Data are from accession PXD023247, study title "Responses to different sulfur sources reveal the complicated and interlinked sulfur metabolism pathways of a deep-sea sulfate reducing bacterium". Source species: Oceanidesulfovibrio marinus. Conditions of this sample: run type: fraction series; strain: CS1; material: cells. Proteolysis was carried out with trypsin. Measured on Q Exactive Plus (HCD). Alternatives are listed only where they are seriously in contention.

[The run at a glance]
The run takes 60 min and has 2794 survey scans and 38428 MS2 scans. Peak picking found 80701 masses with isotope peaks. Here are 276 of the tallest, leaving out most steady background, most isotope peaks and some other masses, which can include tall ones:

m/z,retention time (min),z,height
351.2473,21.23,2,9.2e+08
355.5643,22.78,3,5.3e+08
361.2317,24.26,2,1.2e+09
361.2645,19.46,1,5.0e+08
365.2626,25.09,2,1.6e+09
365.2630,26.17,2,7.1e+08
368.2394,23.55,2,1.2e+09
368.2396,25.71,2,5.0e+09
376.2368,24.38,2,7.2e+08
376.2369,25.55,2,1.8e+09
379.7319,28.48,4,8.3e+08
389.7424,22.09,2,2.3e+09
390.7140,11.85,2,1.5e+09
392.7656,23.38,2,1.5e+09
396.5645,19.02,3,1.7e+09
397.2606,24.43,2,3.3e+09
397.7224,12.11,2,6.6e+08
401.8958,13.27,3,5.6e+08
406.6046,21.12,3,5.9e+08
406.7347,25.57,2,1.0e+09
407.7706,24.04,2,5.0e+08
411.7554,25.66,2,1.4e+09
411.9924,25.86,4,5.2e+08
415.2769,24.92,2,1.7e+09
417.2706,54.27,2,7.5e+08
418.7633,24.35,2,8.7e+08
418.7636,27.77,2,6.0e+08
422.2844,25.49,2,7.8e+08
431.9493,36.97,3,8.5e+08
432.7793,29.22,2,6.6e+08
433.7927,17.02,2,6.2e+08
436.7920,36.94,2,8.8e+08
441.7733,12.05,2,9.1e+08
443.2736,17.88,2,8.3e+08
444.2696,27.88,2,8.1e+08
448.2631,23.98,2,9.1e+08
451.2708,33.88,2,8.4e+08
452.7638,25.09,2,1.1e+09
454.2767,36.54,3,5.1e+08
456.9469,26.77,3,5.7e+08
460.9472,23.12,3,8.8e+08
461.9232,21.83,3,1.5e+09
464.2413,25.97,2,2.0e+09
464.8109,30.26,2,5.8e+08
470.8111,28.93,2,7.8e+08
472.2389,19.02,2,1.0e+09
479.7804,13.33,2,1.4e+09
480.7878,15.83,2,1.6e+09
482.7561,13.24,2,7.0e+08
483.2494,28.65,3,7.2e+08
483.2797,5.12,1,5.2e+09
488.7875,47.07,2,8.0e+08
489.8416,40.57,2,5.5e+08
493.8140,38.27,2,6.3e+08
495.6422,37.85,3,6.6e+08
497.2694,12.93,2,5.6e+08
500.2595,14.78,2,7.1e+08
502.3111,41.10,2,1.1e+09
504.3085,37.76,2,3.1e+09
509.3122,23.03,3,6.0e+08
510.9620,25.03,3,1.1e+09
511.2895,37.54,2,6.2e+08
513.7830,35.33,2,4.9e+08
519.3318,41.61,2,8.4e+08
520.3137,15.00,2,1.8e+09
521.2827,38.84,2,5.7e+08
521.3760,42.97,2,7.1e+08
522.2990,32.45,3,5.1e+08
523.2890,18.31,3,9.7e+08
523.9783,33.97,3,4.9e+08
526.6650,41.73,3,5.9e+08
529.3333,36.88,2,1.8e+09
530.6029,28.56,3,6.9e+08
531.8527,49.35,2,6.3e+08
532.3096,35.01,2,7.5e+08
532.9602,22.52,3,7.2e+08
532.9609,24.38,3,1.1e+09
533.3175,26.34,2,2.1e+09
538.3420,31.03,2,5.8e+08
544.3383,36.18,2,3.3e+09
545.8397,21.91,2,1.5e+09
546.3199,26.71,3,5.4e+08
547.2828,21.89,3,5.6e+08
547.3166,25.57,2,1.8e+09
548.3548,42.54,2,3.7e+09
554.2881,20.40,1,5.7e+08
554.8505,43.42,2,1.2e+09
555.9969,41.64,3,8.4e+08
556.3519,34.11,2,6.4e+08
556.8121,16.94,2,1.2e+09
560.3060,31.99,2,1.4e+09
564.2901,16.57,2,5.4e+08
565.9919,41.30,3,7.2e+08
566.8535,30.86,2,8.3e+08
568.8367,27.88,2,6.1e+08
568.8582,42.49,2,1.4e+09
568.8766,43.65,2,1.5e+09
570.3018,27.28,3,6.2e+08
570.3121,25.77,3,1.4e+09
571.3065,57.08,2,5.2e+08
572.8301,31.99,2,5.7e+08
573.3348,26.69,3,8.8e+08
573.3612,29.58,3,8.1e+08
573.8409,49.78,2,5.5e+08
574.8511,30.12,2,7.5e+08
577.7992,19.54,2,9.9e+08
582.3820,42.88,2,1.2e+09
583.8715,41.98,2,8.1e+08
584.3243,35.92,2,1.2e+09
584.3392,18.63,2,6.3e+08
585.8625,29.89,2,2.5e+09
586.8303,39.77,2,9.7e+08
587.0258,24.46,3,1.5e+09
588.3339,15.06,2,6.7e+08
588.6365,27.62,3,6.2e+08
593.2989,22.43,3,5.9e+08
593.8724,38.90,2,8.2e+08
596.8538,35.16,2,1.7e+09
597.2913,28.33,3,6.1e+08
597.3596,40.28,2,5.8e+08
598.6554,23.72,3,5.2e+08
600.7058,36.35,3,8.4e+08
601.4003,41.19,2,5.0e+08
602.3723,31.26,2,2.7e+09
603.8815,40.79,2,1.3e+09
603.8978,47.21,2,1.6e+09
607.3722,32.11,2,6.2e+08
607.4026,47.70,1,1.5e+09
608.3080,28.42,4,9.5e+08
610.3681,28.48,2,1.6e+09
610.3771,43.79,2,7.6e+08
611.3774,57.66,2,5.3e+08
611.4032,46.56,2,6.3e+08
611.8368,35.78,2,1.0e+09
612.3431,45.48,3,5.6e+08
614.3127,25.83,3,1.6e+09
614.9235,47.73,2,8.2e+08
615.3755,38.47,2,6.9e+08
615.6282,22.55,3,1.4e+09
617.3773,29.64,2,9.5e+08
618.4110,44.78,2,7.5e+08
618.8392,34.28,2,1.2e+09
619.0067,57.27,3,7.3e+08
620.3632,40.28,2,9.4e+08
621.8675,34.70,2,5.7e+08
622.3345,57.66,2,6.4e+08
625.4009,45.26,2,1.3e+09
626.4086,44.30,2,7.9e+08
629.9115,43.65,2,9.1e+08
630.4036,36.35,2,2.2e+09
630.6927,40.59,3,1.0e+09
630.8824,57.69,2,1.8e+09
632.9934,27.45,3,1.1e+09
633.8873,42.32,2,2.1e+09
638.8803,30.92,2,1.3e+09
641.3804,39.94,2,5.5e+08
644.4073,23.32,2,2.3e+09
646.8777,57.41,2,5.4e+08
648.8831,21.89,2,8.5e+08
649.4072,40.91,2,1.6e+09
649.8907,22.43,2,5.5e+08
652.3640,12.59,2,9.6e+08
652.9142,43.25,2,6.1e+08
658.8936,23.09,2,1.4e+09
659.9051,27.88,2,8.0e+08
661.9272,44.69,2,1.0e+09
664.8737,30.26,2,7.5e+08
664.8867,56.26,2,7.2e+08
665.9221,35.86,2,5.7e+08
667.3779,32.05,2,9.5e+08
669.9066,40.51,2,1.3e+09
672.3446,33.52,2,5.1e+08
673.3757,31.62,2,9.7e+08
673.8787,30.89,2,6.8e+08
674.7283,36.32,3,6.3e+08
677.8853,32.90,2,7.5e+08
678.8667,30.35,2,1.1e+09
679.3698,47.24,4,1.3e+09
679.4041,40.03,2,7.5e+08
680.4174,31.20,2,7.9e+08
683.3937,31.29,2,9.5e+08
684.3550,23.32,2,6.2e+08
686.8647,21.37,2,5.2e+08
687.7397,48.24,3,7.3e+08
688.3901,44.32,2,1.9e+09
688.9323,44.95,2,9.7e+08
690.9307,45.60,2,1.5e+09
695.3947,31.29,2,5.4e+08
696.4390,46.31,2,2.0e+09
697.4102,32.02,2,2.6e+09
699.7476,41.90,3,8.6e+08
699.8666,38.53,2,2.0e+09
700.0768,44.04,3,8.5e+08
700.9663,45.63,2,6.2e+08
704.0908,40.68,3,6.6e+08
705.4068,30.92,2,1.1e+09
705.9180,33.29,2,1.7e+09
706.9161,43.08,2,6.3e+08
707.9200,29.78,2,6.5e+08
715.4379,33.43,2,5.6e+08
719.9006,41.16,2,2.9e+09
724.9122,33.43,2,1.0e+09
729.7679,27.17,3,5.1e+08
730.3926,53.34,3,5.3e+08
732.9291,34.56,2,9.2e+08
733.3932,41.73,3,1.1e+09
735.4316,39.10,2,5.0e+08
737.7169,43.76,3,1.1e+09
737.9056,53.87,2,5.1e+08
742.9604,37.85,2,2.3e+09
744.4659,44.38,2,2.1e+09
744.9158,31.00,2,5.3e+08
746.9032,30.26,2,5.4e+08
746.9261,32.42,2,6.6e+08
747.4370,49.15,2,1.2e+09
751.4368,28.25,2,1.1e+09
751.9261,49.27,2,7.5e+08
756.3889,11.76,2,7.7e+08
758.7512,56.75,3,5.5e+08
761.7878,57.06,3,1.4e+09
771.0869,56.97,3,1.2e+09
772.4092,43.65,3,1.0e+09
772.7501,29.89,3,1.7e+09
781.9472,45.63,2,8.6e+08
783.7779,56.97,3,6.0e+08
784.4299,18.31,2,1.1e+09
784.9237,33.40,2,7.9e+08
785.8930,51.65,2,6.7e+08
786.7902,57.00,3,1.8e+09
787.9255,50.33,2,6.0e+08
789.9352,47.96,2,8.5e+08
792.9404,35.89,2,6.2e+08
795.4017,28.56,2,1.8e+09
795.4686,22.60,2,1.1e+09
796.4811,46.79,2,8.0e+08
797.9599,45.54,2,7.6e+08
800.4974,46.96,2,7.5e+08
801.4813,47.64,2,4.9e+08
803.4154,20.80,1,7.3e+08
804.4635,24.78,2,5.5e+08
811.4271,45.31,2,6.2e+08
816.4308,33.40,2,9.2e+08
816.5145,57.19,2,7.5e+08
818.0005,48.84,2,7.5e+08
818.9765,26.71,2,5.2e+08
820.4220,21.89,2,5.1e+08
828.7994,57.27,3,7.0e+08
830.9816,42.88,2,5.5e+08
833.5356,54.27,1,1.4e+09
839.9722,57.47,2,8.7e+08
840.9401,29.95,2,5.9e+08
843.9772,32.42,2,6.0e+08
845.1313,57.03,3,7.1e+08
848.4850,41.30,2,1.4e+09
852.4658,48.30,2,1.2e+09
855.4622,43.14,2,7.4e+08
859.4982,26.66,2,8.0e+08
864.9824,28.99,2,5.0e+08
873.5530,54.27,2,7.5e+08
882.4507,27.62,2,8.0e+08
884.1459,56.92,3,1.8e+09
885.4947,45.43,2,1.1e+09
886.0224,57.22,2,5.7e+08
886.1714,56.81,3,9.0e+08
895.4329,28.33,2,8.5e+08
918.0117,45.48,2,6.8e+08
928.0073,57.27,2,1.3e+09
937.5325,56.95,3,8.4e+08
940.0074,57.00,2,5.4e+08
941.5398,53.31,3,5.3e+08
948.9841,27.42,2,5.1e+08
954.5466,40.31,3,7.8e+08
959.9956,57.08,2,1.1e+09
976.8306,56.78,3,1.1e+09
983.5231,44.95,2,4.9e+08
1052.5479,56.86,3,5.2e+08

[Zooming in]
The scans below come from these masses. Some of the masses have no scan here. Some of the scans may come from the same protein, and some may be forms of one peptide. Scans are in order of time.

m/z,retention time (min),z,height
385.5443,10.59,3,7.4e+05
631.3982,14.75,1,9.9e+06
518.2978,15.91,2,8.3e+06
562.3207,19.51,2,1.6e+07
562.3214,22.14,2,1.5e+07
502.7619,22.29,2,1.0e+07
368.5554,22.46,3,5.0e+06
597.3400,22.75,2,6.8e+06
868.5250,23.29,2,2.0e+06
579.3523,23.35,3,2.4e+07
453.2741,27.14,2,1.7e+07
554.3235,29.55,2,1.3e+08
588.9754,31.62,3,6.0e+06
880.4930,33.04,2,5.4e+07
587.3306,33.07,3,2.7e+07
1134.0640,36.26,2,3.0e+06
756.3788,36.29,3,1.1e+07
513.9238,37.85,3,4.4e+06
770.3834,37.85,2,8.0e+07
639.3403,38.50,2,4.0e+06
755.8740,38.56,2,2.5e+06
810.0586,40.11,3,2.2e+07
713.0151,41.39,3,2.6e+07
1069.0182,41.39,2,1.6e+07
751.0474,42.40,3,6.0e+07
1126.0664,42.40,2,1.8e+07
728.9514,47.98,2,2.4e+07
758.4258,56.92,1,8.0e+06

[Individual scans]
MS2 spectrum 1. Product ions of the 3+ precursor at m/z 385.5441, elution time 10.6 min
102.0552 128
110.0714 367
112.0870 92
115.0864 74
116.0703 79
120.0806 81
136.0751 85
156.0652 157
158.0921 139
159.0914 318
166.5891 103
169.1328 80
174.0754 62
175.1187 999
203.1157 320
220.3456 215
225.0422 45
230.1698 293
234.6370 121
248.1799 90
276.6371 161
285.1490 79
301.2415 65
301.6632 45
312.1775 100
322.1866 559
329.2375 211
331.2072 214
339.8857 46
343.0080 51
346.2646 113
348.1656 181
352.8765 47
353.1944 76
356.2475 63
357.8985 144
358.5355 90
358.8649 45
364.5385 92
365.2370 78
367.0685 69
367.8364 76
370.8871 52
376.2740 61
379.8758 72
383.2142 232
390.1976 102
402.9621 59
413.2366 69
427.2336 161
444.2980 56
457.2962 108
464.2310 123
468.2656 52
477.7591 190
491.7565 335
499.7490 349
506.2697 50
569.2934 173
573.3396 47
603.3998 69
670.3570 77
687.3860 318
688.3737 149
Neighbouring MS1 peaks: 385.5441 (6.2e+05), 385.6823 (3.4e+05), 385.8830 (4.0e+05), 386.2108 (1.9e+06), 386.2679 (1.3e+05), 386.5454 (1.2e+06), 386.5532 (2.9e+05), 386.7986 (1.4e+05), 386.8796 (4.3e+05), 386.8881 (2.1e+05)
Interpretation: no peptide assigned

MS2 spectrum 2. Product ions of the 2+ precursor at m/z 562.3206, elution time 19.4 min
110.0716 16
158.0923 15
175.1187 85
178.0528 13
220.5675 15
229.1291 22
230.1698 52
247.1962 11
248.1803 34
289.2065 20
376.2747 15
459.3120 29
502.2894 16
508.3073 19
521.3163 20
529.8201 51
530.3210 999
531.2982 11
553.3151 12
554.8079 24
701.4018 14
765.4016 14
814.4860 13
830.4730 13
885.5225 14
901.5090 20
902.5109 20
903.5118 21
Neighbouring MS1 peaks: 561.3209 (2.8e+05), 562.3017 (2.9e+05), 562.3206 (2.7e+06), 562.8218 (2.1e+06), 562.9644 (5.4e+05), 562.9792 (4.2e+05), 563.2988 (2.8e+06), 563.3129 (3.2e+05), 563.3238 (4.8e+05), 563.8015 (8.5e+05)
Interpretation: [TMT6plex]-SM[Oxidation]ISTLAR
Chance of being right: 90%
Other possibilities: n/a
Source protein: Valine--tRNA ligase (valS, A0ABX6NJ08)
Assigned peaks:
  158.0923 y(1)-NH3
  175.1187 y(1)
  229.1291 y(2)-NH3
  230.1698 intact tag
  289.2065 a(1)
  530.3210 parent-CH4SO 2+
  553.3151 parent-H2O 2+
  701.4018 b(5)-CH4SO
  765.4016 b(5)
  814.4860 b(6)-CH4SO
  885.5225 b(7)-CH4SO

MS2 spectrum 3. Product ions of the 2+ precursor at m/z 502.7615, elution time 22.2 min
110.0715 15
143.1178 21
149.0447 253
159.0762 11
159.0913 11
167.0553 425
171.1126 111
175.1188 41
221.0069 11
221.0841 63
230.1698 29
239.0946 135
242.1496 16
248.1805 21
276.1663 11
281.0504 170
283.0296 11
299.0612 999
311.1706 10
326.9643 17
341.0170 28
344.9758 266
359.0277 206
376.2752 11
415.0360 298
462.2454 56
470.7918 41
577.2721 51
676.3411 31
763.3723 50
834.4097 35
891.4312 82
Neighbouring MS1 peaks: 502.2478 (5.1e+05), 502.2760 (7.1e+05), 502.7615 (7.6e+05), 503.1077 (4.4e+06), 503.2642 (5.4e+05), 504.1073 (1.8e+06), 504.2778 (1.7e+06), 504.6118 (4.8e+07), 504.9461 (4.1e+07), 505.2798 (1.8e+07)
Interpretation: LGASVDWTR
Chance of being right: 90%
Other possibilities: n/a
Source protein: Valine--tRNA ligase (valS, A0ABX6NJ08)
Assigned peaks:
  143.1178 a(2)
  159.0913 imm(W)
  171.1126 b(2)
  175.1188 y(1)
  242.1496 b(3)
  276.1663 y(2)
  311.1706 b(4)-H2O
  462.2454 y(3)
  577.2721 y(4)
  676.3411 y(5)
  763.3723 y(6)
  834.4097 y(7)
  891.4312 y(8)

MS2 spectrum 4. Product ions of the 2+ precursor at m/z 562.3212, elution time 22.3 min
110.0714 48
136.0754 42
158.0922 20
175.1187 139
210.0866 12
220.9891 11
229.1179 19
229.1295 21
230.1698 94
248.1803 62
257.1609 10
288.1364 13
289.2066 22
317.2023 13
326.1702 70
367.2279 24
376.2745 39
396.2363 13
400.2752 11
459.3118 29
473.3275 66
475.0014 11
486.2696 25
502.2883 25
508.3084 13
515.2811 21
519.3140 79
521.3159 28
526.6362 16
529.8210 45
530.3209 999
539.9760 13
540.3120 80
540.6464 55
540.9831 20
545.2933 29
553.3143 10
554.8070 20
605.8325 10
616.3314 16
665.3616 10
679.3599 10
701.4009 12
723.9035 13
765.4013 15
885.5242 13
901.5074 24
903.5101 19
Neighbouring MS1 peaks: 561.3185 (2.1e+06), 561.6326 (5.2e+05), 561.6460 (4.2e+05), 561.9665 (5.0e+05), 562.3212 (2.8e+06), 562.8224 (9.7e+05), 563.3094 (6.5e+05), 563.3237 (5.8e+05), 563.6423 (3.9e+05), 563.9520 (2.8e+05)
Interpretation: [TMT6plex]-SM[Oxidation]ISTLAR
Chance of being right: 90%
Other possibilities: n/a
Source protein: Valine--tRNA ligase (valS, A0ABX6NJ08)
Assigned peaks:
  158.0922 y(1)-NH3
  175.1187 y(1)
  229.1295 y(2)-NH3
  230.1698 intact tag
  289.2066 a(1)
  317.2023 b(1)
  530.3209 parent-CH4SO 2+
  553.3143 parent-H2O 2+
  701.4009 b(5)-CH4SO
  765.4013 b(5)
  885.5242 b(7)-CH4SO

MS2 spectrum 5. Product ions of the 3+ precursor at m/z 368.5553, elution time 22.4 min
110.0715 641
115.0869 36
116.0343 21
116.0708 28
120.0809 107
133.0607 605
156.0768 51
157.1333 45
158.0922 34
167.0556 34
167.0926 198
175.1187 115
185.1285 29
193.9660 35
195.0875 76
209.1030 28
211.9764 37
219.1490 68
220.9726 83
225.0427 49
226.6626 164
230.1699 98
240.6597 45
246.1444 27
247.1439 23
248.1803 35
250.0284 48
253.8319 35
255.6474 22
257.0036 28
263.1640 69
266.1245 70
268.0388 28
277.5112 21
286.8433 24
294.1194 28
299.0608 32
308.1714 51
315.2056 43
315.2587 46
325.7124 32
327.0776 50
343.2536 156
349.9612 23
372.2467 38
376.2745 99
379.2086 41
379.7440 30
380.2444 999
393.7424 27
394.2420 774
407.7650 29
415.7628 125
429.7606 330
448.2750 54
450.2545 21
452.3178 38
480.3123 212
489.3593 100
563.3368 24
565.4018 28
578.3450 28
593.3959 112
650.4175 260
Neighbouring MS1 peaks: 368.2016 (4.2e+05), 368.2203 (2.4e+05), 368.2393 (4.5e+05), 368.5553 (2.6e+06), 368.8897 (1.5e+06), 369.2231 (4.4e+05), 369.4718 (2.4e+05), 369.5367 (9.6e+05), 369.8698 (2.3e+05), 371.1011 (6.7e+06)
Interpretation: [TMT6plex]-LHIGHALN
Chance of being right: 99%
Other possibilities: n/a
Source protein: Valine--tRNA ligase (valS, A0ABX6NJ08)
Assigned peaks:
  110.0715 imm(H)
  116.0343 y(1)-NH3
  133.0607 y(1)
  157.1333 int. AL-CO
  167.0926 int. GH-CO
  185.1285 int. AL
  195.0875 int. GH
  209.1030 int. HA
  230.1699 intact tag
  240.6597 b(2) 2+
  246.1444 y(2)
  266.1245 int. GHA
  308.1714 int. HIG
  315.2587 a(1)
  325.7124 b(4) 2+
  343.2536 b(1)
  379.2086 int. IGHA
  394.2420 b(5) 2+
  429.7606 b(6) 2+
  452.3178 a(2)
  480.3123 b(2)
  565.4018 a(3)
  593.3959 b(3)
  650.4175 b(4)

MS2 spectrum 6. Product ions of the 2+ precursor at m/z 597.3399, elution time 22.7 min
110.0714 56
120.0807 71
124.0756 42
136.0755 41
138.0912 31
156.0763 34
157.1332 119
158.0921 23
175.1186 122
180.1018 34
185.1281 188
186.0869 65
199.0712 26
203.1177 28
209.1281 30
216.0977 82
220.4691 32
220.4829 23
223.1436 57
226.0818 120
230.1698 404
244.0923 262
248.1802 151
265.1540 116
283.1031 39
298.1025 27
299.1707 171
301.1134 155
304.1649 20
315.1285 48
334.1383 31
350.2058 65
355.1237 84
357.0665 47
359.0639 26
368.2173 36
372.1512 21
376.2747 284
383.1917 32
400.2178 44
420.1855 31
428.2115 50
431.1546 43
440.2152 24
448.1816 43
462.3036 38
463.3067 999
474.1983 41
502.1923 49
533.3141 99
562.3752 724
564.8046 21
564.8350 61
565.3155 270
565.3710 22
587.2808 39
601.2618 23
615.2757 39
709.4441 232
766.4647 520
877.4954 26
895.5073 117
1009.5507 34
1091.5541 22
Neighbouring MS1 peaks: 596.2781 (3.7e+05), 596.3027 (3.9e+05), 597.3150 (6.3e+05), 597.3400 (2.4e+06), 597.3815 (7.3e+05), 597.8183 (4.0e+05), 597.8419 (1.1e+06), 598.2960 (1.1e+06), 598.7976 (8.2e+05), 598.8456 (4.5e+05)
Interpretation: LANEGFVSK[TMT6plex]
Chance of being right: 99%
Other possibilities: n/a
Source protein: Valine--tRNA ligase (valS, A0ABX6NJ08)
Assigned peaks:
  120.0807 imm(F)
  157.1332 a(2)
  158.0921 int. AN-CO
  185.1281 b(2)
  186.0869 int. AN
  216.0977 int. NE-CO
  226.0818 int. NE-H2O
  230.1698 intact tag
  244.0923 int. NE
  283.1031 int. NEG-H2O
  299.1707 b(3)
  301.1134 int. NEG
  304.1649 int. GFV
  315.1285 int. ANE
  334.1383 int. EGF
  372.1512 int. ANEG
  376.2747 y(1)
  400.2178 a(4)
  428.2115 b(4)
  448.1816 int. NEGF
  463.3067 y(2)
  562.3752 y(3)
  615.2757 b(6)-NH3
  709.4441 y(4)
  766.4647 y(5)
  877.4954 y(6)-H2O
  895.5073 y(6)
  1009.5507 y(7)

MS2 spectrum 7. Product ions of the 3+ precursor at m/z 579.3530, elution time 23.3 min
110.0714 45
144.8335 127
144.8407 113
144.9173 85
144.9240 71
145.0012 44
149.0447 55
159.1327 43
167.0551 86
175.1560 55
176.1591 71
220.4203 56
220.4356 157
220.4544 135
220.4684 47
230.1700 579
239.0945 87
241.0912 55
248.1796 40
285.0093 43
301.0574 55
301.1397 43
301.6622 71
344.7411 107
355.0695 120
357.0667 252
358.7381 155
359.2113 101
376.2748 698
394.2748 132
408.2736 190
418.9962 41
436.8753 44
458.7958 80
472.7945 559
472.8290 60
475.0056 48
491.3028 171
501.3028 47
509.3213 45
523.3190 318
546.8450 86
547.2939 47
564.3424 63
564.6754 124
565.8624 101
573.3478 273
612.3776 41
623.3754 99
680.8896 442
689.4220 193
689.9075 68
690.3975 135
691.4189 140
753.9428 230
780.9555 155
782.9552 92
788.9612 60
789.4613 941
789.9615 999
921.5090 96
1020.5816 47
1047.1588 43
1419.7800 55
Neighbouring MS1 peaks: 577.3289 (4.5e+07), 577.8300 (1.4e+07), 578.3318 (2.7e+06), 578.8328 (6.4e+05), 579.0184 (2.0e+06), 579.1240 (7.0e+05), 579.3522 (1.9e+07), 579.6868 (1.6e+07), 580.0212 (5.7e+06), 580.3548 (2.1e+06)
Interpretation: [TMT6plex]-EK[TMT6plex]VETLSDK[TMT6plex]
Chance of being right: 99%
Other possibilities: n/a
Source protein: Valine--tRNA ligase (valS, A0ABX6NJ08)
Assigned peaks:
  230.1700 intact tag
  358.7381 b(2) 2+
  359.2113 b(1)
  376.2748 y(1)
  408.2736 b(3) 2+
  472.7945 b(4) 2+
  491.3028 y(2)
  523.3190 b(5) 2+
  573.3478 parent-H2O 3+
  623.3754 b(7) 2+
  680.8896 b(8) 2+
  689.4220 y(8) 2+
  691.4189 y(4)
  921.5090 y(6)
  1020.5816 y(7)

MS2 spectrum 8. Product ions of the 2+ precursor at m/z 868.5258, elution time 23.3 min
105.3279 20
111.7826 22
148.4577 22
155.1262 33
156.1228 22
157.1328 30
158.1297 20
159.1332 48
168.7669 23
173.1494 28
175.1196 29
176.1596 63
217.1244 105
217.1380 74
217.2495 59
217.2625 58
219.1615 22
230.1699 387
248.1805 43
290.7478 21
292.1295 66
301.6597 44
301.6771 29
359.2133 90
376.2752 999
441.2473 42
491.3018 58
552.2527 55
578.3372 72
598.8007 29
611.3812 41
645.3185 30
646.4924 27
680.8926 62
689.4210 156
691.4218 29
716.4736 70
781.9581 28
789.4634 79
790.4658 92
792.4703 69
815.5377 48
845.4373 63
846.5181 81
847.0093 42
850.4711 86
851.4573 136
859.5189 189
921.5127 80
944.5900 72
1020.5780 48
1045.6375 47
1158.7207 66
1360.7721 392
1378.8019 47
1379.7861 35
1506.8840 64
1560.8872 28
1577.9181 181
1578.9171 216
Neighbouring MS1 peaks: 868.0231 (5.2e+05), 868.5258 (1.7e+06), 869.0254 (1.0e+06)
The same neutral mass as scan 7, at another charge and at about the same time. The peaks in common include that scan's b(1), b(8) 2+, y(1), y(2), y(4), y(6), y(7) and y(8) 2+.
Interpretation: [TMT6plex]-EK[TMT6plex]VETLSDK[TMT6plex]
Chance of being right: 99%
Other possibilities: n/a
Source protein: Valine--tRNA ligase (valS, A0ABX6NJ08)
Assigned peaks:
  230.1699 intact tag
  359.2133 b(1)
  376.2752 y(1)
  491.3018 y(2)
  578.3372 y(3)
  680.8926 b(8) 2+
  689.4210 y(8) 2+
  691.4218 y(4)
  716.4736 b(2)
  792.4703 y(5)
  815.5377 b(3)
  859.5189 parent-H2O 2+
  921.5127 y(6)
  944.5900 b(4)
  1020.5780 y(7)
  1045.6375 b(5)
  1158.7207 b(6)
  1360.7721 b(8)

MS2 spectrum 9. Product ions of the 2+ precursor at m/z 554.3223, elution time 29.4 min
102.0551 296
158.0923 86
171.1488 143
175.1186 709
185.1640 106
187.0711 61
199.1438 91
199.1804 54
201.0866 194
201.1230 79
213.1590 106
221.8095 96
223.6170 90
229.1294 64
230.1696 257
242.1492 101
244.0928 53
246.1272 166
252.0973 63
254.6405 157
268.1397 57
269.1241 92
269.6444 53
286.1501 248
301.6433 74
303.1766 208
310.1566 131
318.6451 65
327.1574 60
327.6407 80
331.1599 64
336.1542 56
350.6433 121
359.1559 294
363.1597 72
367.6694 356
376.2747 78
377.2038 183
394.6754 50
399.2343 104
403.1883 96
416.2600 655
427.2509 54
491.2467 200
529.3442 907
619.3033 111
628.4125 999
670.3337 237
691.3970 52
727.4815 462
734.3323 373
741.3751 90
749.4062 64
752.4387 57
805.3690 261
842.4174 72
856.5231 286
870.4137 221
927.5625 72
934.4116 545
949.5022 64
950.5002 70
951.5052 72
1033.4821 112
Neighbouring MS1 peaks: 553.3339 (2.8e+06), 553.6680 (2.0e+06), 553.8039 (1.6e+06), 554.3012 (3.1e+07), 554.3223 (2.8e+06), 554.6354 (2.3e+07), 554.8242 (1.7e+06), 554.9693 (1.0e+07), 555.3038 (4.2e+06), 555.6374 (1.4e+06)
Interpretation: [TMT6plex]-SMISTLAR
Chance of being right: 90%
Other possibilities: n/a
Source protein: Valine--tRNA ligase (valS, A0ABX6NJ08)
Assigned peaks:
  158.0923 y(1)-NH3
  175.1186 y(1)
  229.1294 y(2)-NH3
  230.1696 intact tag
  749.4062 b(5)

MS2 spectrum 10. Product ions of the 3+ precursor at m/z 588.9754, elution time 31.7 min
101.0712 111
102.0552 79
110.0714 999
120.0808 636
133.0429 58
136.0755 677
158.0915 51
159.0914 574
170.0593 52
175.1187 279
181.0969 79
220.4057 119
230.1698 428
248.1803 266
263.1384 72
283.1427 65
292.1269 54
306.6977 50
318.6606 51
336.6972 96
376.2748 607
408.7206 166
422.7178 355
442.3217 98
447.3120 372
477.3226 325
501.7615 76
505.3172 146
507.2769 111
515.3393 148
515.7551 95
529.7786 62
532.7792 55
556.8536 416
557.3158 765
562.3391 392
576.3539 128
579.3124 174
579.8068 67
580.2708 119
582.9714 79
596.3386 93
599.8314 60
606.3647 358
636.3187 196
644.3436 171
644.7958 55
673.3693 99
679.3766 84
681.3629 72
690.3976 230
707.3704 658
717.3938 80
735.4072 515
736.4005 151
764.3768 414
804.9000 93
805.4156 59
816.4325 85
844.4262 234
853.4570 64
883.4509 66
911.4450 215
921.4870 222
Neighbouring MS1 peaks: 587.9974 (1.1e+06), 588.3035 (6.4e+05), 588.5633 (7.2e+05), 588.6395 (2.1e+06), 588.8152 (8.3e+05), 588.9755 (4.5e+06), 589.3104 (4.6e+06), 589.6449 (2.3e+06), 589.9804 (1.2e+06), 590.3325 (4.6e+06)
Interpretation: [TMT6plex]-WYQHWEETK[TMT6plex]
Chance of being right: 99%
Other possibilities: n/a
Source protein: Valine--tRNA ligase (valS, A0ABX6NJ08)
Assigned peaks:
  101.0712 imm(Q)
  102.0552 imm(E)
  110.0714 imm(H)
  136.0755 imm(Y)
  159.0914 imm(W)
  230.1698 intact tag
  292.1269 int. YQ
  376.2748 y(1)
  422.7178 b(4) 2+
  477.3226 y(2)
  515.7551 b(5) 2+
  529.7786 y(6) 2+
  579.3124 b(2)
  582.9714 parent-H2O 3+
  606.3647 y(3)
  644.7958 b(7) 2+
  679.3766 a(3)
  707.3704 b(3)
  717.3938 y(4)-H2O
  735.4072 y(4)
  816.4325 a(4)
  844.4262 b(4)
  921.4870 y(5)

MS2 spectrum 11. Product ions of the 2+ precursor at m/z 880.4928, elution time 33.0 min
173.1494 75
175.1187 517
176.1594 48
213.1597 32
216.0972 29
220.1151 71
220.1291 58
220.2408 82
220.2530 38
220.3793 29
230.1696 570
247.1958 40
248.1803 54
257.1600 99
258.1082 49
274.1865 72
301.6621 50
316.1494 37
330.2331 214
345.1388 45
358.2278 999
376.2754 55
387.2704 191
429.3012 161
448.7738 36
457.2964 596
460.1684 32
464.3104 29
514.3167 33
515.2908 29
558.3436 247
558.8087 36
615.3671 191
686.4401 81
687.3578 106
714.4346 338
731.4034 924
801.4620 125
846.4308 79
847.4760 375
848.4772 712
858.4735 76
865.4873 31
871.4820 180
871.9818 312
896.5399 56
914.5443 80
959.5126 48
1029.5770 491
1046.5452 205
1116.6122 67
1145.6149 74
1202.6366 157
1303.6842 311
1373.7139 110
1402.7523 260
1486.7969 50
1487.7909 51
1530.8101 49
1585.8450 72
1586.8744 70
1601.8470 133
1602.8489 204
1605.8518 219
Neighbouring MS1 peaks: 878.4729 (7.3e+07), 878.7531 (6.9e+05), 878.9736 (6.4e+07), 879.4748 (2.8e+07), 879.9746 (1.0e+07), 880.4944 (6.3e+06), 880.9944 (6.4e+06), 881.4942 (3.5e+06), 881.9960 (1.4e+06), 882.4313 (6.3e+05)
Interpretation: [TMT6plex]-QVTGVSIDSQEIVR
Chance of being right: 99%
Other possibilities: n/a
Source protein: Curli production assembly/transport component CsgG (E8L03_15730, A0ABX6NI27)
Assigned peaks:
  175.1187 y(1)
  213.1597 int. IV
  216.0972 int. SQ
  230.1696 intact tag
  257.1600 y(2)-NH3
  258.1082 int. QE
  274.1865 y(2)
  316.1494 int. SID
  330.2331 a(1)
  345.1388 int. SQE
  358.2278 b(1)
  387.2704 y(3)
  429.3012 a(2)
  457.2964 b(2)
  460.1684 int. DSQE
  558.3436 b(3)
  615.3671 b(4)
  686.4401 a(5)
  714.4346 b(5)
  731.4034 y(6)
  801.4620 b(6)
  846.4308 y(7)
  871.4820 parent-H2O 2+
  871.9818 parent-NH3 2+
  896.5399 b(7)-H2O
  914.5443 b(7)
  959.5126 y(8)
  1029.5770 b(8)
  1046.5452 y(9)
  1116.6122 b(9)
  1145.6149 y(10)
  1202.6366 y(11)
  1303.6842 y(12)
  1373.7139 b(11)
  1402.7523 y(13)
  1486.7969 b(12)
  1487.7909 b(12) isotope

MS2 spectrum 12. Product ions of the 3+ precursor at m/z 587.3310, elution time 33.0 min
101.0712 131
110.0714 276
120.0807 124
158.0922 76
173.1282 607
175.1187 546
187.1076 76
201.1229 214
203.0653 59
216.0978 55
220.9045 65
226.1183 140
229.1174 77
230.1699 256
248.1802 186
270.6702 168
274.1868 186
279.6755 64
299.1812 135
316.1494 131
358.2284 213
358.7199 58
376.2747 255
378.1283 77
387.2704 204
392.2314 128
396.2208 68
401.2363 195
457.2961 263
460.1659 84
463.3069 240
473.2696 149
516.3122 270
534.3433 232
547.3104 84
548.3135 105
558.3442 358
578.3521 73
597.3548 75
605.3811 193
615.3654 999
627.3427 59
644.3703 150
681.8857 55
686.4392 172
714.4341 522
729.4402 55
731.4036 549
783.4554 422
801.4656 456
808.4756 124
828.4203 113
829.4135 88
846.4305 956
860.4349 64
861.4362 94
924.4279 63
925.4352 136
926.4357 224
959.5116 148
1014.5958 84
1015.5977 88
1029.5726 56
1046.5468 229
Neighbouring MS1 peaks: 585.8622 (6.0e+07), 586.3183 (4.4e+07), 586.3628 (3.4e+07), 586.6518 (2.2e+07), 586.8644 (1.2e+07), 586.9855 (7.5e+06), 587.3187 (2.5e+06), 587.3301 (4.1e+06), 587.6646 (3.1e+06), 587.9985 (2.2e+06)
The same neutral mass as scan 11, at another charge and at about the same time. Shared peaks include scan 11's b(8), y(1), y(2), y(3), y(6), y(7), y(8) and y(9).
Interpretation: [TMT6plex]-QVTGVSIDSQEIVR
Chance of being right: 99%
Other possibilities: n/a
Source protein: Curli production assembly/transport component CsgG (E8L03_15730, A0ABX6NI27)
Assigned peaks:
  101.0712 imm(Q)
  158.0922 y(1)-NH3
  173.1282 int. VT-CO
  175.1187 y(1)
  187.1076 int. VS
  201.1229 int. VT
  203.0653 int. DS
  216.0978 int. SQ
  229.1174 int. ID
  230.1699 intact tag
  274.1868 y(2)
  316.1494 int. SID
  358.2284 b(1)
  387.2704 y(3)
  457.2961 b(2)
  460.1659 int. DSQE
  516.3122 y(4)
  558.3442 b(3)
  597.3548 b(4)-H2O
  615.3654 b(4)
  627.3427 y(5)-NH3
  644.3703 y(5)
  686.4392 a(5)
  714.4341 b(5)
  731.4036 y(6)
  783.4554 b(6)-H2O
  801.4656 b(6)
  828.4203 y(7)-H2O
  846.4305 y(7)
  959.5116 y(8)
  1029.5726 b(8)
  1046.5468 y(9)

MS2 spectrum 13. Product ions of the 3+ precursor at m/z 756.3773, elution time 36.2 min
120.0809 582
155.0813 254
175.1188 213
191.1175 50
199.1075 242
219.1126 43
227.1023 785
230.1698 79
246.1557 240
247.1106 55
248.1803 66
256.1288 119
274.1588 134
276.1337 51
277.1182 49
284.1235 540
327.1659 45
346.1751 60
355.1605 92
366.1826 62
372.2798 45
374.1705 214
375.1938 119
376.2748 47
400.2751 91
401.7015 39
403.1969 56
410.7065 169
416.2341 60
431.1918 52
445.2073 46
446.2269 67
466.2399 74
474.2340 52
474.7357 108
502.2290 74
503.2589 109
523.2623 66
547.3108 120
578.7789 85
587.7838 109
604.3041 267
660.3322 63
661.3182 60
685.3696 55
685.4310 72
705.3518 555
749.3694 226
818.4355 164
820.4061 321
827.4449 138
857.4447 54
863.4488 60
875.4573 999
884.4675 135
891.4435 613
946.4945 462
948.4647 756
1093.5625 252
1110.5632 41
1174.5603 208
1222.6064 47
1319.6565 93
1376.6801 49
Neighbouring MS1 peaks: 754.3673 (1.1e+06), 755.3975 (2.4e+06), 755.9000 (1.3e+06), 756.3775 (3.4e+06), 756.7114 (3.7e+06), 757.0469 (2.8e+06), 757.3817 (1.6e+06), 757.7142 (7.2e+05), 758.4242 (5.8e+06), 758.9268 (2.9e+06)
Interpretation: [TMT6plex]-GIM[Oxidation]SDAAGPEFAGLTTQEAR
Chance of being right: 99%
Other possibilities: n/a
Source protein: Valine--tRNA ligase (valS, A0ABX6NJ08)
Assigned peaks:
  120.0809 imm(F)
  155.0813 int. GP
  175.1188 y(1)
  191.1175 int. FA-CO
  199.1075 int. PE-CO
  219.1126 int. FA
  227.1023 int. PE
  230.1698 intact tag
  246.1557 y(2)
  276.1337 int. FAG
  277.1182 int. EF
  284.1235 int. GPE
  355.1605 int. AGPE
  372.2798 a(2)
  374.1705 int. PEF
  375.1938 y(3)
  400.2751 b(2)
  431.1918 int. GPEF
  445.2073 int. PEFA
  502.2290 int. PEFAG
  503.2589 y(4)
  547.3108 b(3)
  604.3041 y(5)
  660.3322 y(12) 2+
  685.3696 b(5)-CH4SO
  705.3518 y(6)
  749.3694 b(5)
  818.4355 y(7)
  820.4061 b(6)
  827.4449 b(7)-CH4SO
  857.4447 y(8)-H2O
  863.4488 a(7)
  875.4573 y(8)
  884.4675 b(8)-CH4SO
  891.4435 b(7)
  946.4945 y(9)
  948.4647 b(8)
  1093.5625 y(10)
  1110.5632 b(10)-CH4SO
  1174.5603 b(10)
  1222.6064 y(11)
  1319.6565 y(12)
  1376.6801 y(13)

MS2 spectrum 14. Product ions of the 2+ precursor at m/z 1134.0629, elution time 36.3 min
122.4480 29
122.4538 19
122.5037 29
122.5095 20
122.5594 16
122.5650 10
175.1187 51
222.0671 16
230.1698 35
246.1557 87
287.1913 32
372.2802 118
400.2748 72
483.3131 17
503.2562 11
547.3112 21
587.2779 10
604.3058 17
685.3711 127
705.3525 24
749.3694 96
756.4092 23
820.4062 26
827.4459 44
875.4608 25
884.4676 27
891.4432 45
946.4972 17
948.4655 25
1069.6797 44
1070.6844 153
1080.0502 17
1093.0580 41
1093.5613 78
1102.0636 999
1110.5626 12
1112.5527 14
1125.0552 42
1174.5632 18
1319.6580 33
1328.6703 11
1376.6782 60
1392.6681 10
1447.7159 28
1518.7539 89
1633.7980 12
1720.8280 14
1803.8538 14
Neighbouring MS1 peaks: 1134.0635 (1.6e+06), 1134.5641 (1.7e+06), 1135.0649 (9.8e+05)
Same neutral mass as scan 13, in a different charge state and at about the same time. Recurring here: that scan's y(4), y(5), y(6), y(8), y(9), y(10), y(12) and y(13).
Interpretation: [TMT6plex]-GIM[Oxidation]SDAAGPEFAGLTTQEAR
Chance of being right: 99%
Other possibilities: n/a
Source protein: Valine--tRNA ligase (valS, A0ABX6NJ08)
Assigned peaks:
  175.1187 y(1)
  230.1698 intact tag
  246.1557 y(2)
  287.1913 b(1)
  372.2802 a(2)
  400.2748 b(2)
  483.3131 b(3)-CH4SO
  503.2562 y(4)
  547.3112 b(3)
  587.2779 y(5)-NH3
  604.3058 y(5)
  685.3711 b(5)-CH4SO
  705.3525 y(6)
  749.3694 b(5)
  756.4092 b(6)-CH4SO
  820.4062 b(6)
  827.4459 b(7)-CH4SO
  875.4608 y(8)
  884.4676 b(8)-CH4SO
  891.4432 b(7)
  946.4972 y(9)
  948.4655 b(8)
  1093.5613 y(10)
  1102.0636 parent-CH4SO 2+
  1110.5626 b(10)-CH4SO
  1125.0552 parent-H2O 2+
  1174.5632 b(10)
  1319.6580 y(12)
  1328.6703 b(12)-CH4SO
  1376.6782 y(13)
  1392.6681 b(12)
  1447.7159 y(14)
  1518.7539 y(15)
  1803.8538 y(18)-CH4SO

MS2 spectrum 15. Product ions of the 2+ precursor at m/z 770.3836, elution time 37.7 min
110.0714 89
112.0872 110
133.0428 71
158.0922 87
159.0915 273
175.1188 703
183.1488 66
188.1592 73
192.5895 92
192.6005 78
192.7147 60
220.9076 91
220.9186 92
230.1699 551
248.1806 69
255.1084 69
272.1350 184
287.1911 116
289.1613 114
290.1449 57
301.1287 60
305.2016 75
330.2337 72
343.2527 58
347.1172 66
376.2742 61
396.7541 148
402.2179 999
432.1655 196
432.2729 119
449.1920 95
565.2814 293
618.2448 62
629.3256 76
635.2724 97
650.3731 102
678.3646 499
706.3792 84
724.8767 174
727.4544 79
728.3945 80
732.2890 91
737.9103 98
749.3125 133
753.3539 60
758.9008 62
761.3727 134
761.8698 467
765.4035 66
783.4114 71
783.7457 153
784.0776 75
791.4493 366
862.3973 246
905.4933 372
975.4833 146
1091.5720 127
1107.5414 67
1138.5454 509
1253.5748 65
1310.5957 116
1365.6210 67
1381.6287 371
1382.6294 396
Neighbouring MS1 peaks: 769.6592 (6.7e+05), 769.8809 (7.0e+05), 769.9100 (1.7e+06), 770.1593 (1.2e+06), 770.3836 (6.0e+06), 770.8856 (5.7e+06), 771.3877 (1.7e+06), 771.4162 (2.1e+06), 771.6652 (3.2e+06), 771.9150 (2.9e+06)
Interpretation: [TMT6plex]-GDYIINWC[Carbamidomethyl]NR
Chance of being right: 99%
Other possibilities: n/a
Source protein: Valine--tRNA ligase (valS, A0ABX6NJ08)
Assigned peaks:
  112.0872 imm(R-NH3)
  133.0428 imm(C(cam))
  158.0922 y(1)-NH3
  159.0915 imm(W)
  175.1188 y(1)
  230.1699 intact tag
  272.1350 y(2)-NH3
  287.1911 b(1)
  289.1613 y(2)
  301.1287 int. NW
  347.1172 int. WC[Carbamidomethyl]
  402.2179 b(2)
  432.1655 y(3)-NH3
  449.1920 y(3)
  565.2814 b(3)
  618.2448 y(4)-NH3
  635.2724 y(4)
  650.3731 a(4)
  678.3646 b(4)
  732.2890 y(5)-NH3
  749.3125 y(5)
  761.3727 parent-H2O 2+
  761.8698 parent-NH3 2+
  791.4493 b(5)
  862.3973 y(6)
  905.4933 b(6)
  975.4833 y(7)
  1091.5720 b(7)
  1138.5454 y(8)
  1253.5748 y(9)

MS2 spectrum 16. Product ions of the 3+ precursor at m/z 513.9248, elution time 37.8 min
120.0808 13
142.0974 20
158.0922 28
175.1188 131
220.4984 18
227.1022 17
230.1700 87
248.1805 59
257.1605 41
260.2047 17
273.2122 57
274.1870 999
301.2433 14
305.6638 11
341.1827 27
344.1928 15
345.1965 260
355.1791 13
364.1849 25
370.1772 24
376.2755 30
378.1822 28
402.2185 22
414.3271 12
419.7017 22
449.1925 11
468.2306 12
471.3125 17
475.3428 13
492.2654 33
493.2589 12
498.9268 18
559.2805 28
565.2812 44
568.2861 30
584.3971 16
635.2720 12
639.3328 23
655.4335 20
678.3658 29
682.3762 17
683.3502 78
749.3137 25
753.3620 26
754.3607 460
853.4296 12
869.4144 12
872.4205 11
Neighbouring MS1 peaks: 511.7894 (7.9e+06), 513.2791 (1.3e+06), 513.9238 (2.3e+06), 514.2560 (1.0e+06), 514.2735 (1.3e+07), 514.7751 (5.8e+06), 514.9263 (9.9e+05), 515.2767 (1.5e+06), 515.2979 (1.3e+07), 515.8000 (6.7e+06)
Same neutral mass as scan 15, at another charge and at about the same time. The peaks in common include scan 15's b(2), b(3), b(4), y(1), y(3), y(4) and y(5).
Interpretation: [TMT6plex]-GDYIINWC[Carbamidomethyl]NR
Chance of being right: 90%
Other possibilities: n/a
Source protein: Valine--tRNA ligase (valS, A0ABX6NJ08)
Assigned peaks:
  158.0922 y(1)-NH3
  175.1188 y(1)
  230.1700 intact tag
  402.2185 b(2)
  449.1925 y(3)
  565.2812 b(3)
  635.2720 y(4)
  678.3658 b(4)
  749.3137 y(5)

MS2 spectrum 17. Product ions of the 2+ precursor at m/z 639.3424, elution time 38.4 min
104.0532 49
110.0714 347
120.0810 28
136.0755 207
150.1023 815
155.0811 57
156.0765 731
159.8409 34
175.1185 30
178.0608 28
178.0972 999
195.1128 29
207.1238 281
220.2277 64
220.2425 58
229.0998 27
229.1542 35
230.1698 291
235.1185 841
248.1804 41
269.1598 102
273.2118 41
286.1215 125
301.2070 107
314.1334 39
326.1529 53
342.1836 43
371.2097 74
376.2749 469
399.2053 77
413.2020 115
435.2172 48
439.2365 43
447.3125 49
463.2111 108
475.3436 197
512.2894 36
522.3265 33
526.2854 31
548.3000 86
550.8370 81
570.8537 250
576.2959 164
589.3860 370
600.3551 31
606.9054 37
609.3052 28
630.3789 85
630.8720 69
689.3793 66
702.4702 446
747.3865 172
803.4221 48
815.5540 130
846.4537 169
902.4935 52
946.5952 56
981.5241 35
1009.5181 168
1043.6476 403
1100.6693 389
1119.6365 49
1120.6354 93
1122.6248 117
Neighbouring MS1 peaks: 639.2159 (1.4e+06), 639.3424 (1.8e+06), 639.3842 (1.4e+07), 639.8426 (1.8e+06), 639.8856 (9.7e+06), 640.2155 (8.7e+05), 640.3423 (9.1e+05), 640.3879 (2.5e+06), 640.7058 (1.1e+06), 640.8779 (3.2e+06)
Interpretation: [TMT6plex]-APFSDVYIH
Chance of being right: 95%
Other possibilities: n/a
Source protein: Valine--tRNA ligase (valS, A0ABX6NJ08)
Assigned peaks:
  110.0714 imm(H)
  120.0810 imm(F)
  136.0755 imm(Y)
  156.0765 y(1)
  230.1698 intact tag
  269.1598 y(2)
  273.2118 a(1)
  301.2070 b(1)
  747.3865 b(5)
  846.4537 b(6)
  981.5241 a(7)
  1009.5181 b(7)

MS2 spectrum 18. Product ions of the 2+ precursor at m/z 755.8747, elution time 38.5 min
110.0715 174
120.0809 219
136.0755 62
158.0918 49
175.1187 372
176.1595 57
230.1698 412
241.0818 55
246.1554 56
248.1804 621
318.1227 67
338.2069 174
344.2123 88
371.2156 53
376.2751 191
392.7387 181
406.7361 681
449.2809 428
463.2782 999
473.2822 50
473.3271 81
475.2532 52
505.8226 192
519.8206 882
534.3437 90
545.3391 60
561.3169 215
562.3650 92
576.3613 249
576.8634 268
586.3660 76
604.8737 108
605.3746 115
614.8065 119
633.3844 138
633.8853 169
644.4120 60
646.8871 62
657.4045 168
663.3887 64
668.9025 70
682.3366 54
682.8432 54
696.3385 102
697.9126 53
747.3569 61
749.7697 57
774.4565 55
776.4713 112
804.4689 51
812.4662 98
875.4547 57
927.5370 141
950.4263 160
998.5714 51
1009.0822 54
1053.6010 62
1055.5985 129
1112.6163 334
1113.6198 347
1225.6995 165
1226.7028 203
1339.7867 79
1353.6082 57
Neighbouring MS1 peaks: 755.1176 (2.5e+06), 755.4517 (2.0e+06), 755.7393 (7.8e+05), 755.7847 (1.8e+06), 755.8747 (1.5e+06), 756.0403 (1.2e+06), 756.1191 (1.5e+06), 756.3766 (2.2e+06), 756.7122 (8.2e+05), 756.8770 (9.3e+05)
Interpretation: [TMT6plex]-NMTMQDILC[Carbamidomethyl]R
Chance of being right: 65%
Other possibilities: n/a
Source protein: Valine--tRNA ligase (valS, A0ABX6NJ08), if the peptide is right
Assigned peaks:
  158.0918 y(1)-NH3
  175.1187 y(1)
  230.1698 intact tag
  318.1227 y(2)-NH3
  344.2123 b(1)
  475.2532 b(2)
  561.3169 y(4)
  747.3569 parent-NH3 2+
  950.4263 b(6)

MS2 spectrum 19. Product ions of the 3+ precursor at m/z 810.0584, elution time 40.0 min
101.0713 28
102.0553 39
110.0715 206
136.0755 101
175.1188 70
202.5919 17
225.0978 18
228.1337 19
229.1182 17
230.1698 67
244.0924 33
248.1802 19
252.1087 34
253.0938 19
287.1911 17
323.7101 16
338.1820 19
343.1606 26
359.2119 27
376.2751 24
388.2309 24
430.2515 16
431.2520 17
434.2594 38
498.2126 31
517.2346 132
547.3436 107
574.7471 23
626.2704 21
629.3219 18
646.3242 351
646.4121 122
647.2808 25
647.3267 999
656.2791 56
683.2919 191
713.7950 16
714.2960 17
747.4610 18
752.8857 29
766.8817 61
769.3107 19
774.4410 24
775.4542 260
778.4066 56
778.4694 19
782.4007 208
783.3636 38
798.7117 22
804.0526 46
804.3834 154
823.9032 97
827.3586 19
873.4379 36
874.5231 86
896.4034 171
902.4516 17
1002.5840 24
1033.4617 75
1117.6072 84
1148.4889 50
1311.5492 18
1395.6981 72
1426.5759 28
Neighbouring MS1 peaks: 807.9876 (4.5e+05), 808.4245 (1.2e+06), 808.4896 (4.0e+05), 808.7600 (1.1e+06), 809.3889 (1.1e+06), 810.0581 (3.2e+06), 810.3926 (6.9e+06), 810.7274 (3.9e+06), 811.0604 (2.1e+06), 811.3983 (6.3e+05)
Interpretation: [TMT6plex]-GFLVEVQDYDHNVGQC[Carbamidomethyl]YR
Chance of being right: 99%
Other possibilities: n/a
Source protein: Valine--tRNA ligase (valS, A0ABX6NJ08)
Assigned peaks:
  101.0713 imm(Q)
  102.0553 imm(E)
  110.0715 imm(H)
  136.0755 imm(Y)
  175.1188 y(1)
  225.0978 int. DH-CO
  228.1337 int. VQ
  229.1182 int. VE
  230.1698 intact tag
  244.0924 int. QD
  252.1087 int. HN
  253.0938 int. DH
  287.1911 b(1)
  338.1820 y(2)
  343.1606 int. VQD
  434.2594 b(2)
  498.2126 y(3)
  517.2346 y(8) 2+
  547.3436 b(3)
  574.7471 y(9) 2+
  626.2704 y(4)
  646.4121 b(4)
  647.2808 y(10)-H2O 2+
  656.2791 y(10) 2+
  683.2919 y(5)
  713.7950 y(11) 2+
  714.2960 y(11) 2+ isotope
  747.4610 a(5)
  766.8817 b(11) 2+
  769.3107 y(12)-NH3 2+
  775.4542 b(5)
  804.0526 parent-H2O 3+
  804.3834 parent-NH3 3+
  823.9032 b(12) 2+
  827.3586 y(13) 2+
  873.4379 b(13) 2+
  874.5231 b(6)
  896.4034 y(7)
  1002.5840 b(7)
  1033.4617 y(8)
  1117.6072 b(8)
  1148.4889 y(9)
  1311.5492 y(10)
  1395.6981 b(10)
  1426.5759 y(11)

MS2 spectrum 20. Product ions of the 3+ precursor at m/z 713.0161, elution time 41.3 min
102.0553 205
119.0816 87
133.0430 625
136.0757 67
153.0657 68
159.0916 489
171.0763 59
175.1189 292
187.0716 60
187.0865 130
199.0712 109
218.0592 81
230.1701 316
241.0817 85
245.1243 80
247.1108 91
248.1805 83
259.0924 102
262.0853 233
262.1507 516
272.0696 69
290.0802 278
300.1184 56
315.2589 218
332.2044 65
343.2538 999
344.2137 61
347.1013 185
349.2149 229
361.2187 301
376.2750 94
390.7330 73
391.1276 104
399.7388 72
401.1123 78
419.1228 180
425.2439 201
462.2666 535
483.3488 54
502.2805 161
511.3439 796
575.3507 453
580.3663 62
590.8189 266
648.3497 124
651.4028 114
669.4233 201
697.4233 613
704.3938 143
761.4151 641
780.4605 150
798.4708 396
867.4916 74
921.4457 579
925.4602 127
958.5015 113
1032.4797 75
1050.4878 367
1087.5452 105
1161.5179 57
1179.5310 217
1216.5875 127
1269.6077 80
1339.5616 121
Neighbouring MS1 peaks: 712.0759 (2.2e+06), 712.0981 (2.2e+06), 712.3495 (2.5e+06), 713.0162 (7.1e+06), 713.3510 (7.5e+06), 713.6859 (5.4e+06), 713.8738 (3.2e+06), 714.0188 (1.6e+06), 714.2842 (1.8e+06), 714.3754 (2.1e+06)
Interpretation: [TMT6plex]-IPAWTC[Carbamidomethyl]EEC[Carbamidomethyl]GELTVSR
Chance of being right: 99%
Other possibilities: n/a
Source protein: Valine--tRNA ligase (valS, A0ABX6NJ08)
Assigned peaks:
  102.0553 imm(E)
  133.0430 imm(C(cam))
  159.0916 imm(W)
  175.1189 y(1)
  187.0716 int. GE
  218.0592 int. C[Carbamidomethyl]G
  230.1701 intact tag
  241.0817 int. EE-H2O
  245.1243 y(2)-NH3
  259.0924 int. EE
  262.0853 int. TC[Carbamidomethyl]
  262.1507 y(2)
  272.0696 int. C[Carbamidomethyl]E-H2O
  290.0802 int. C[Carbamidomethyl]E
  315.2589 a(1)
  343.2538 b(1)
  347.1013 int. EC[Carbamidomethyl]G
  361.2187 y(3)
  391.1276 int. TC[Carbamidomethyl]E
  401.1123 int. C[Carbamidomethyl]EE-H2O
  419.1228 int. C[Carbamidomethyl]EE
  462.2666 y(4)
  483.3488 a(3)
  511.3439 b(3)
  575.3507 y(5)
  669.4233 a(4)
  697.4233 b(4)
  704.3938 y(6)
  761.4151 y(7)
  780.4605 b(5)-H2O
  798.4708 b(5)
  921.4457 y(8)
  958.5015 b(6)
  1032.4797 y(9)-H2O
  1050.4878 y(9)
  1087.5452 b(7)
  1161.5179 y(10)-H2O
  1179.5310 y(10)
  1216.5875 b(8)
  1339.5616 y(11)

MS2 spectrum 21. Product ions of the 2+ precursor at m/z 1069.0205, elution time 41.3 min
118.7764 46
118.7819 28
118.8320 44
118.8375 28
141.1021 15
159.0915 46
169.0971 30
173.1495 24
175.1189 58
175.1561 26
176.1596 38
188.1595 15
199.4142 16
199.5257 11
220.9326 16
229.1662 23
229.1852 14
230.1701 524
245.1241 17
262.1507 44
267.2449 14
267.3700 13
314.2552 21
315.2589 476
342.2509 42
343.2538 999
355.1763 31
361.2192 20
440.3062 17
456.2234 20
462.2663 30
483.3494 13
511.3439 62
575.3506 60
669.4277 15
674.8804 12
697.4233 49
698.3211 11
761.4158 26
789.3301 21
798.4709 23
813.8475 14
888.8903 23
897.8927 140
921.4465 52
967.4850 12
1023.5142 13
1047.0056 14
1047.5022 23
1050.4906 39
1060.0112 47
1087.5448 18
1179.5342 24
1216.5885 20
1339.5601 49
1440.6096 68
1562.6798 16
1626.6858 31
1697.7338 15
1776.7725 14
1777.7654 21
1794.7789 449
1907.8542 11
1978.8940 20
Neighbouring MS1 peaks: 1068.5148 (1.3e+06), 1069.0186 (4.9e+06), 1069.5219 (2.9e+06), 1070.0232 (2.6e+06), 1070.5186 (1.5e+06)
The same neutral mass as scan 20, in a different charge state and at about the same time. The peaks in common include scan 20's y(3), y(4), y(5), y(7), y(8), y(9), y(10) and y(11).
Interpretation: [TMT6plex]-IPAWTC[Carbamidomethyl]EEC[Carbamidomethyl]GELTVSR
Chance of being right: 99%
Other possibilities: n/a
Source protein: Valine--tRNA ligase (valS, A0ABX6NJ08)
Assigned peaks:
  141.1021 int. PA-CO
  159.0915 imm(W)
  169.0971 int. PA
  175.1189 y(1)
  230.1701 intact tag
  245.1241 y(2)-NH3
  262.1507 y(2)
  315.2589 a(1)
  343.2538 b(1)
  355.1763 int. PAW
  361.2192 y(3)
  440.3062 b(2)
  456.2234 int. PAWT
  462.2663 y(4)
  483.3494 a(3)
  511.3439 b(3)
  575.3506 y(5)
  669.4277 a(4)
  697.4233 b(4)
  761.4158 y(7)
  798.4709 b(5)
  813.8475 y(13) 2+
  888.8903 y(15)-H2O 2+
  897.8927 y(15) 2+
  921.4465 y(8)
  1050.4906 y(9)
  1060.0112 parent-H2O 2+
  1087.5448 b(7)
  1179.5342 y(10)
  1216.5885 b(8)
  1339.5601 y(11)
  1440.6096 y(12)
  1562.6798 b(11)
  1626.6858 y(13)
  1697.7338 y(14)
  1776.7725 y(15)-H2O
  1777.7654 y(15)-NH3
  1794.7789 y(15)

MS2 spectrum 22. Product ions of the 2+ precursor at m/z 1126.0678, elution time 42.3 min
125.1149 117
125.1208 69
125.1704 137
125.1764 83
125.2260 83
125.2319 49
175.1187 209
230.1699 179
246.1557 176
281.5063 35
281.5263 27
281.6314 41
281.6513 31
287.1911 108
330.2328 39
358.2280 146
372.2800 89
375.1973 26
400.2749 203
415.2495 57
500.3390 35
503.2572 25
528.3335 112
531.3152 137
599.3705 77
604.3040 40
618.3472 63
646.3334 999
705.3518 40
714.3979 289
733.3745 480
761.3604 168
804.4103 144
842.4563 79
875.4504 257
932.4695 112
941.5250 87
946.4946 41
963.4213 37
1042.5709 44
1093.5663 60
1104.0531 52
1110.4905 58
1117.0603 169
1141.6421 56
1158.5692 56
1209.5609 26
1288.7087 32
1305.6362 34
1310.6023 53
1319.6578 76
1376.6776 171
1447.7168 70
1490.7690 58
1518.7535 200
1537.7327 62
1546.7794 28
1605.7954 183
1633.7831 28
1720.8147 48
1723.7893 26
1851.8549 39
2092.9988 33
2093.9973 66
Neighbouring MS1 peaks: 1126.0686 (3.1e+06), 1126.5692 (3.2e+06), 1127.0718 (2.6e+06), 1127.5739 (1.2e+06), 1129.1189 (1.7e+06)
Compared with scan 13, this peptide measures about 15.99 Da lighter. The peaks in common include scan 13's y(2), y(3), y(4), y(5), y(6), y(9), y(10) and y(12). Moved by the same mass: scan 13's b(3) to 531.3152, b(5) to 733.3745, b(6) to 804.4103, b(7) to 875.4504, b(8) to 932.4695.
Interpretation: [TMT6plex]-GIMSDAAGPEFAGLTTQEAR
Chance of being right: 99%
Other possibilities: n/a
Source protein: Valine--tRNA ligase (valS, A0ABX6NJ08)
Assigned peaks:
  175.1187 y(1)
  230.1699 intact tag
  246.1557 y(2)
  287.1911 b(1)
  372.2800 a(2)
  375.1973 y(3)
  400.2749 b(2)
  503.2572 y(4)
  531.3152 b(3)
  604.3040 y(5)
  618.3472 b(4)
  705.3518 y(6)
  733.3745 b(5)
  804.4103 b(6)
  875.4504 b(7)
  932.4695 b(8)
  946.4946 y(9)
  1093.5663 y(10)
  1117.0603 parent-H2O 2+
  1158.5692 b(10)
  1305.6362 b(11)
  1319.6578 y(12)
  1376.6776 b(12)
  1447.7168 y(14)
  1518.7535 y(15)
  1546.7794 b(14)
  1633.7831 y(16)
  1720.8147 y(17)
  1851.8549 y(18)

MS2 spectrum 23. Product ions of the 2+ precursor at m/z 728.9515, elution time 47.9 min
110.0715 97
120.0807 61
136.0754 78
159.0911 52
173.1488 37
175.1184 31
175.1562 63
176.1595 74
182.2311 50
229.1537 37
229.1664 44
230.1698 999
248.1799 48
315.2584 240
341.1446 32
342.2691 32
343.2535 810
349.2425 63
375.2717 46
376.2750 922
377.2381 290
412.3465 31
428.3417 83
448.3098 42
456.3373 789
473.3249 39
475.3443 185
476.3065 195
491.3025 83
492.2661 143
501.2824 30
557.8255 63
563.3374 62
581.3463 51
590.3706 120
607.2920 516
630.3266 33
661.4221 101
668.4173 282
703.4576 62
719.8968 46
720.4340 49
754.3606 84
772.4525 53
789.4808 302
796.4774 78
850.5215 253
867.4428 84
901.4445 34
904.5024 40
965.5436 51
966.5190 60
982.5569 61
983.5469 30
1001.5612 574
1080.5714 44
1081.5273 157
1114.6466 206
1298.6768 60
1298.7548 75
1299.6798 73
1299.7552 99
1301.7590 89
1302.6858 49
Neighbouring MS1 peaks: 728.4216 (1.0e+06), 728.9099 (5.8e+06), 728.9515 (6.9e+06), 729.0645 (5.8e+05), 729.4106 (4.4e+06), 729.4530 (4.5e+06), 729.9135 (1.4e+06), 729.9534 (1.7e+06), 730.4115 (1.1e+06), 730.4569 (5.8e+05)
Interpretation: [TMT6plex]-ILPDQWVK[TMT6plex]
Chance of being right: 99%
Other possibilities: n/a
Source protein: Valine--tRNA ligase (valS, A0ABX6NJ08)
Assigned peaks:
  159.0911 imm(W)
  230.1698 intact tag
  315.2584 a(1)
  341.1446 int. PDQ
  343.2535 b(1)
  376.2750 y(1)
  428.3417 a(2)
  456.3373 b(2)
  475.3443 y(2)
  501.2824 y(6) 2+
  557.8255 y(7) 2+
  661.4221 y(3)
  668.4173 b(4)
  720.4340 parent-NH3 2+
  772.4525 y(4)-NH3
  789.4808 y(4)
  796.4774 b(5)
  904.5024 y(5)
  982.5569 b(6)
  983.5469 y(6)-H2O
  1001.5612 y(6)
  1114.6466 y(7)

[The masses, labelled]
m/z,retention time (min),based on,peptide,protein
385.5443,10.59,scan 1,unknown,-
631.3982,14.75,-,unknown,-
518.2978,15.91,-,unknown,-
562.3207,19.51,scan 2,[TMT6plex]-SM[Oxidation]ISTLAR,valS
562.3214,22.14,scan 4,[TMT6plex]-SM[Oxidation]ISTLAR,valS
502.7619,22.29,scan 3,LGASVDWTR,valS
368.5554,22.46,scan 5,[TMT6plex]-LHIGHALN,valS
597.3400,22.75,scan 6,LANEGFVSK[TMT6plex],valS
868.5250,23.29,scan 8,[TMT6plex]-EK[TMT6plex]VETLSDK[TMT6plex],valS
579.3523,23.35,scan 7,[TMT6plex]-EK[TMT6plex]VETLSDK[TMT6plex],valS
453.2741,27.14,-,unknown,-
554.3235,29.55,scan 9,[TMT6plex]-SMISTLAR,valS
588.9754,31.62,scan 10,[TMT6plex]-WYQHWEETK[TMT6plex],valS
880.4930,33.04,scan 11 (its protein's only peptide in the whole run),[TMT6plex]-QVTGVSIDSQEIVR,Curli production assembly/transport component CsgG (A0ABX6NI27) (rests on one peptide)
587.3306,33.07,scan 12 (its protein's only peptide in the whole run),[TMT6plex]-QVTGVSIDSQEIVR,Curli production assembly/transport component CsgG (A0ABX6NI27) (rests on one peptide)
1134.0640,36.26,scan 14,[TMT6plex]-GIM[Oxidation]SDAAGPEFAGLTTQEAR,valS
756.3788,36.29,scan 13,[TMT6plex]-GIM[Oxidation]SDAAGPEFAGLTTQEAR,valS
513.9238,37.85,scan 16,[TMT6plex]-GDYIINWC[Carbamidomethyl]NR,valS
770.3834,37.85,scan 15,[TMT6plex]-GDYIINWC[Carbamidomethyl]NR,valS
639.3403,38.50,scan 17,[TMT6plex]-APFSDVYIH,valS
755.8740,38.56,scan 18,[TMT6plex]-NMTMQDILC[Carbamidomethyl]R (uncertain),"valS, if the peptide is right"
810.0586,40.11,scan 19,[TMT6plex]-GFLVEVQDYDHNVGQC[Carbamidomethyl]YR,valS
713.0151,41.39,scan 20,[TMT6plex]-IPAWTC[Carbamidomethyl]EEC[Carbamidomethyl]GELTVSR,valS
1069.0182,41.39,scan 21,[TMT6plex]-IPAWTC[Carbamidomethyl]EEC[Carbamidomethyl]GELTVSR,valS
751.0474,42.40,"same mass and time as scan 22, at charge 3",[TMT6plex]-GIMSDAAGPEFAGLTTQEAR,valS
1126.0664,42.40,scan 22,[TMT6plex]-GIMSDAAGPEFAGLTTQEAR,valS
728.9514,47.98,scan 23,[TMT6plex]-ILPDQWVK[TMT6plex],valS
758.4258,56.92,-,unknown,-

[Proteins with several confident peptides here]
- Scans 2, 3, 4, 5, 6, 7, 8, 9, 10, 13, 14, 15, 16, 17, 19, 20, 21, 22 and 23: 12 peptides of Valine--tRNA ligase (valS, A0ABX6NJ08). These scans cover residues 19-27, 53-60, 136-144, 173-182, 309-328, 339-356, 391-398, 422-437, 515-523, 784-791, 852-860 and 871-879 of its 896 residues. Scan 18 may belong here too.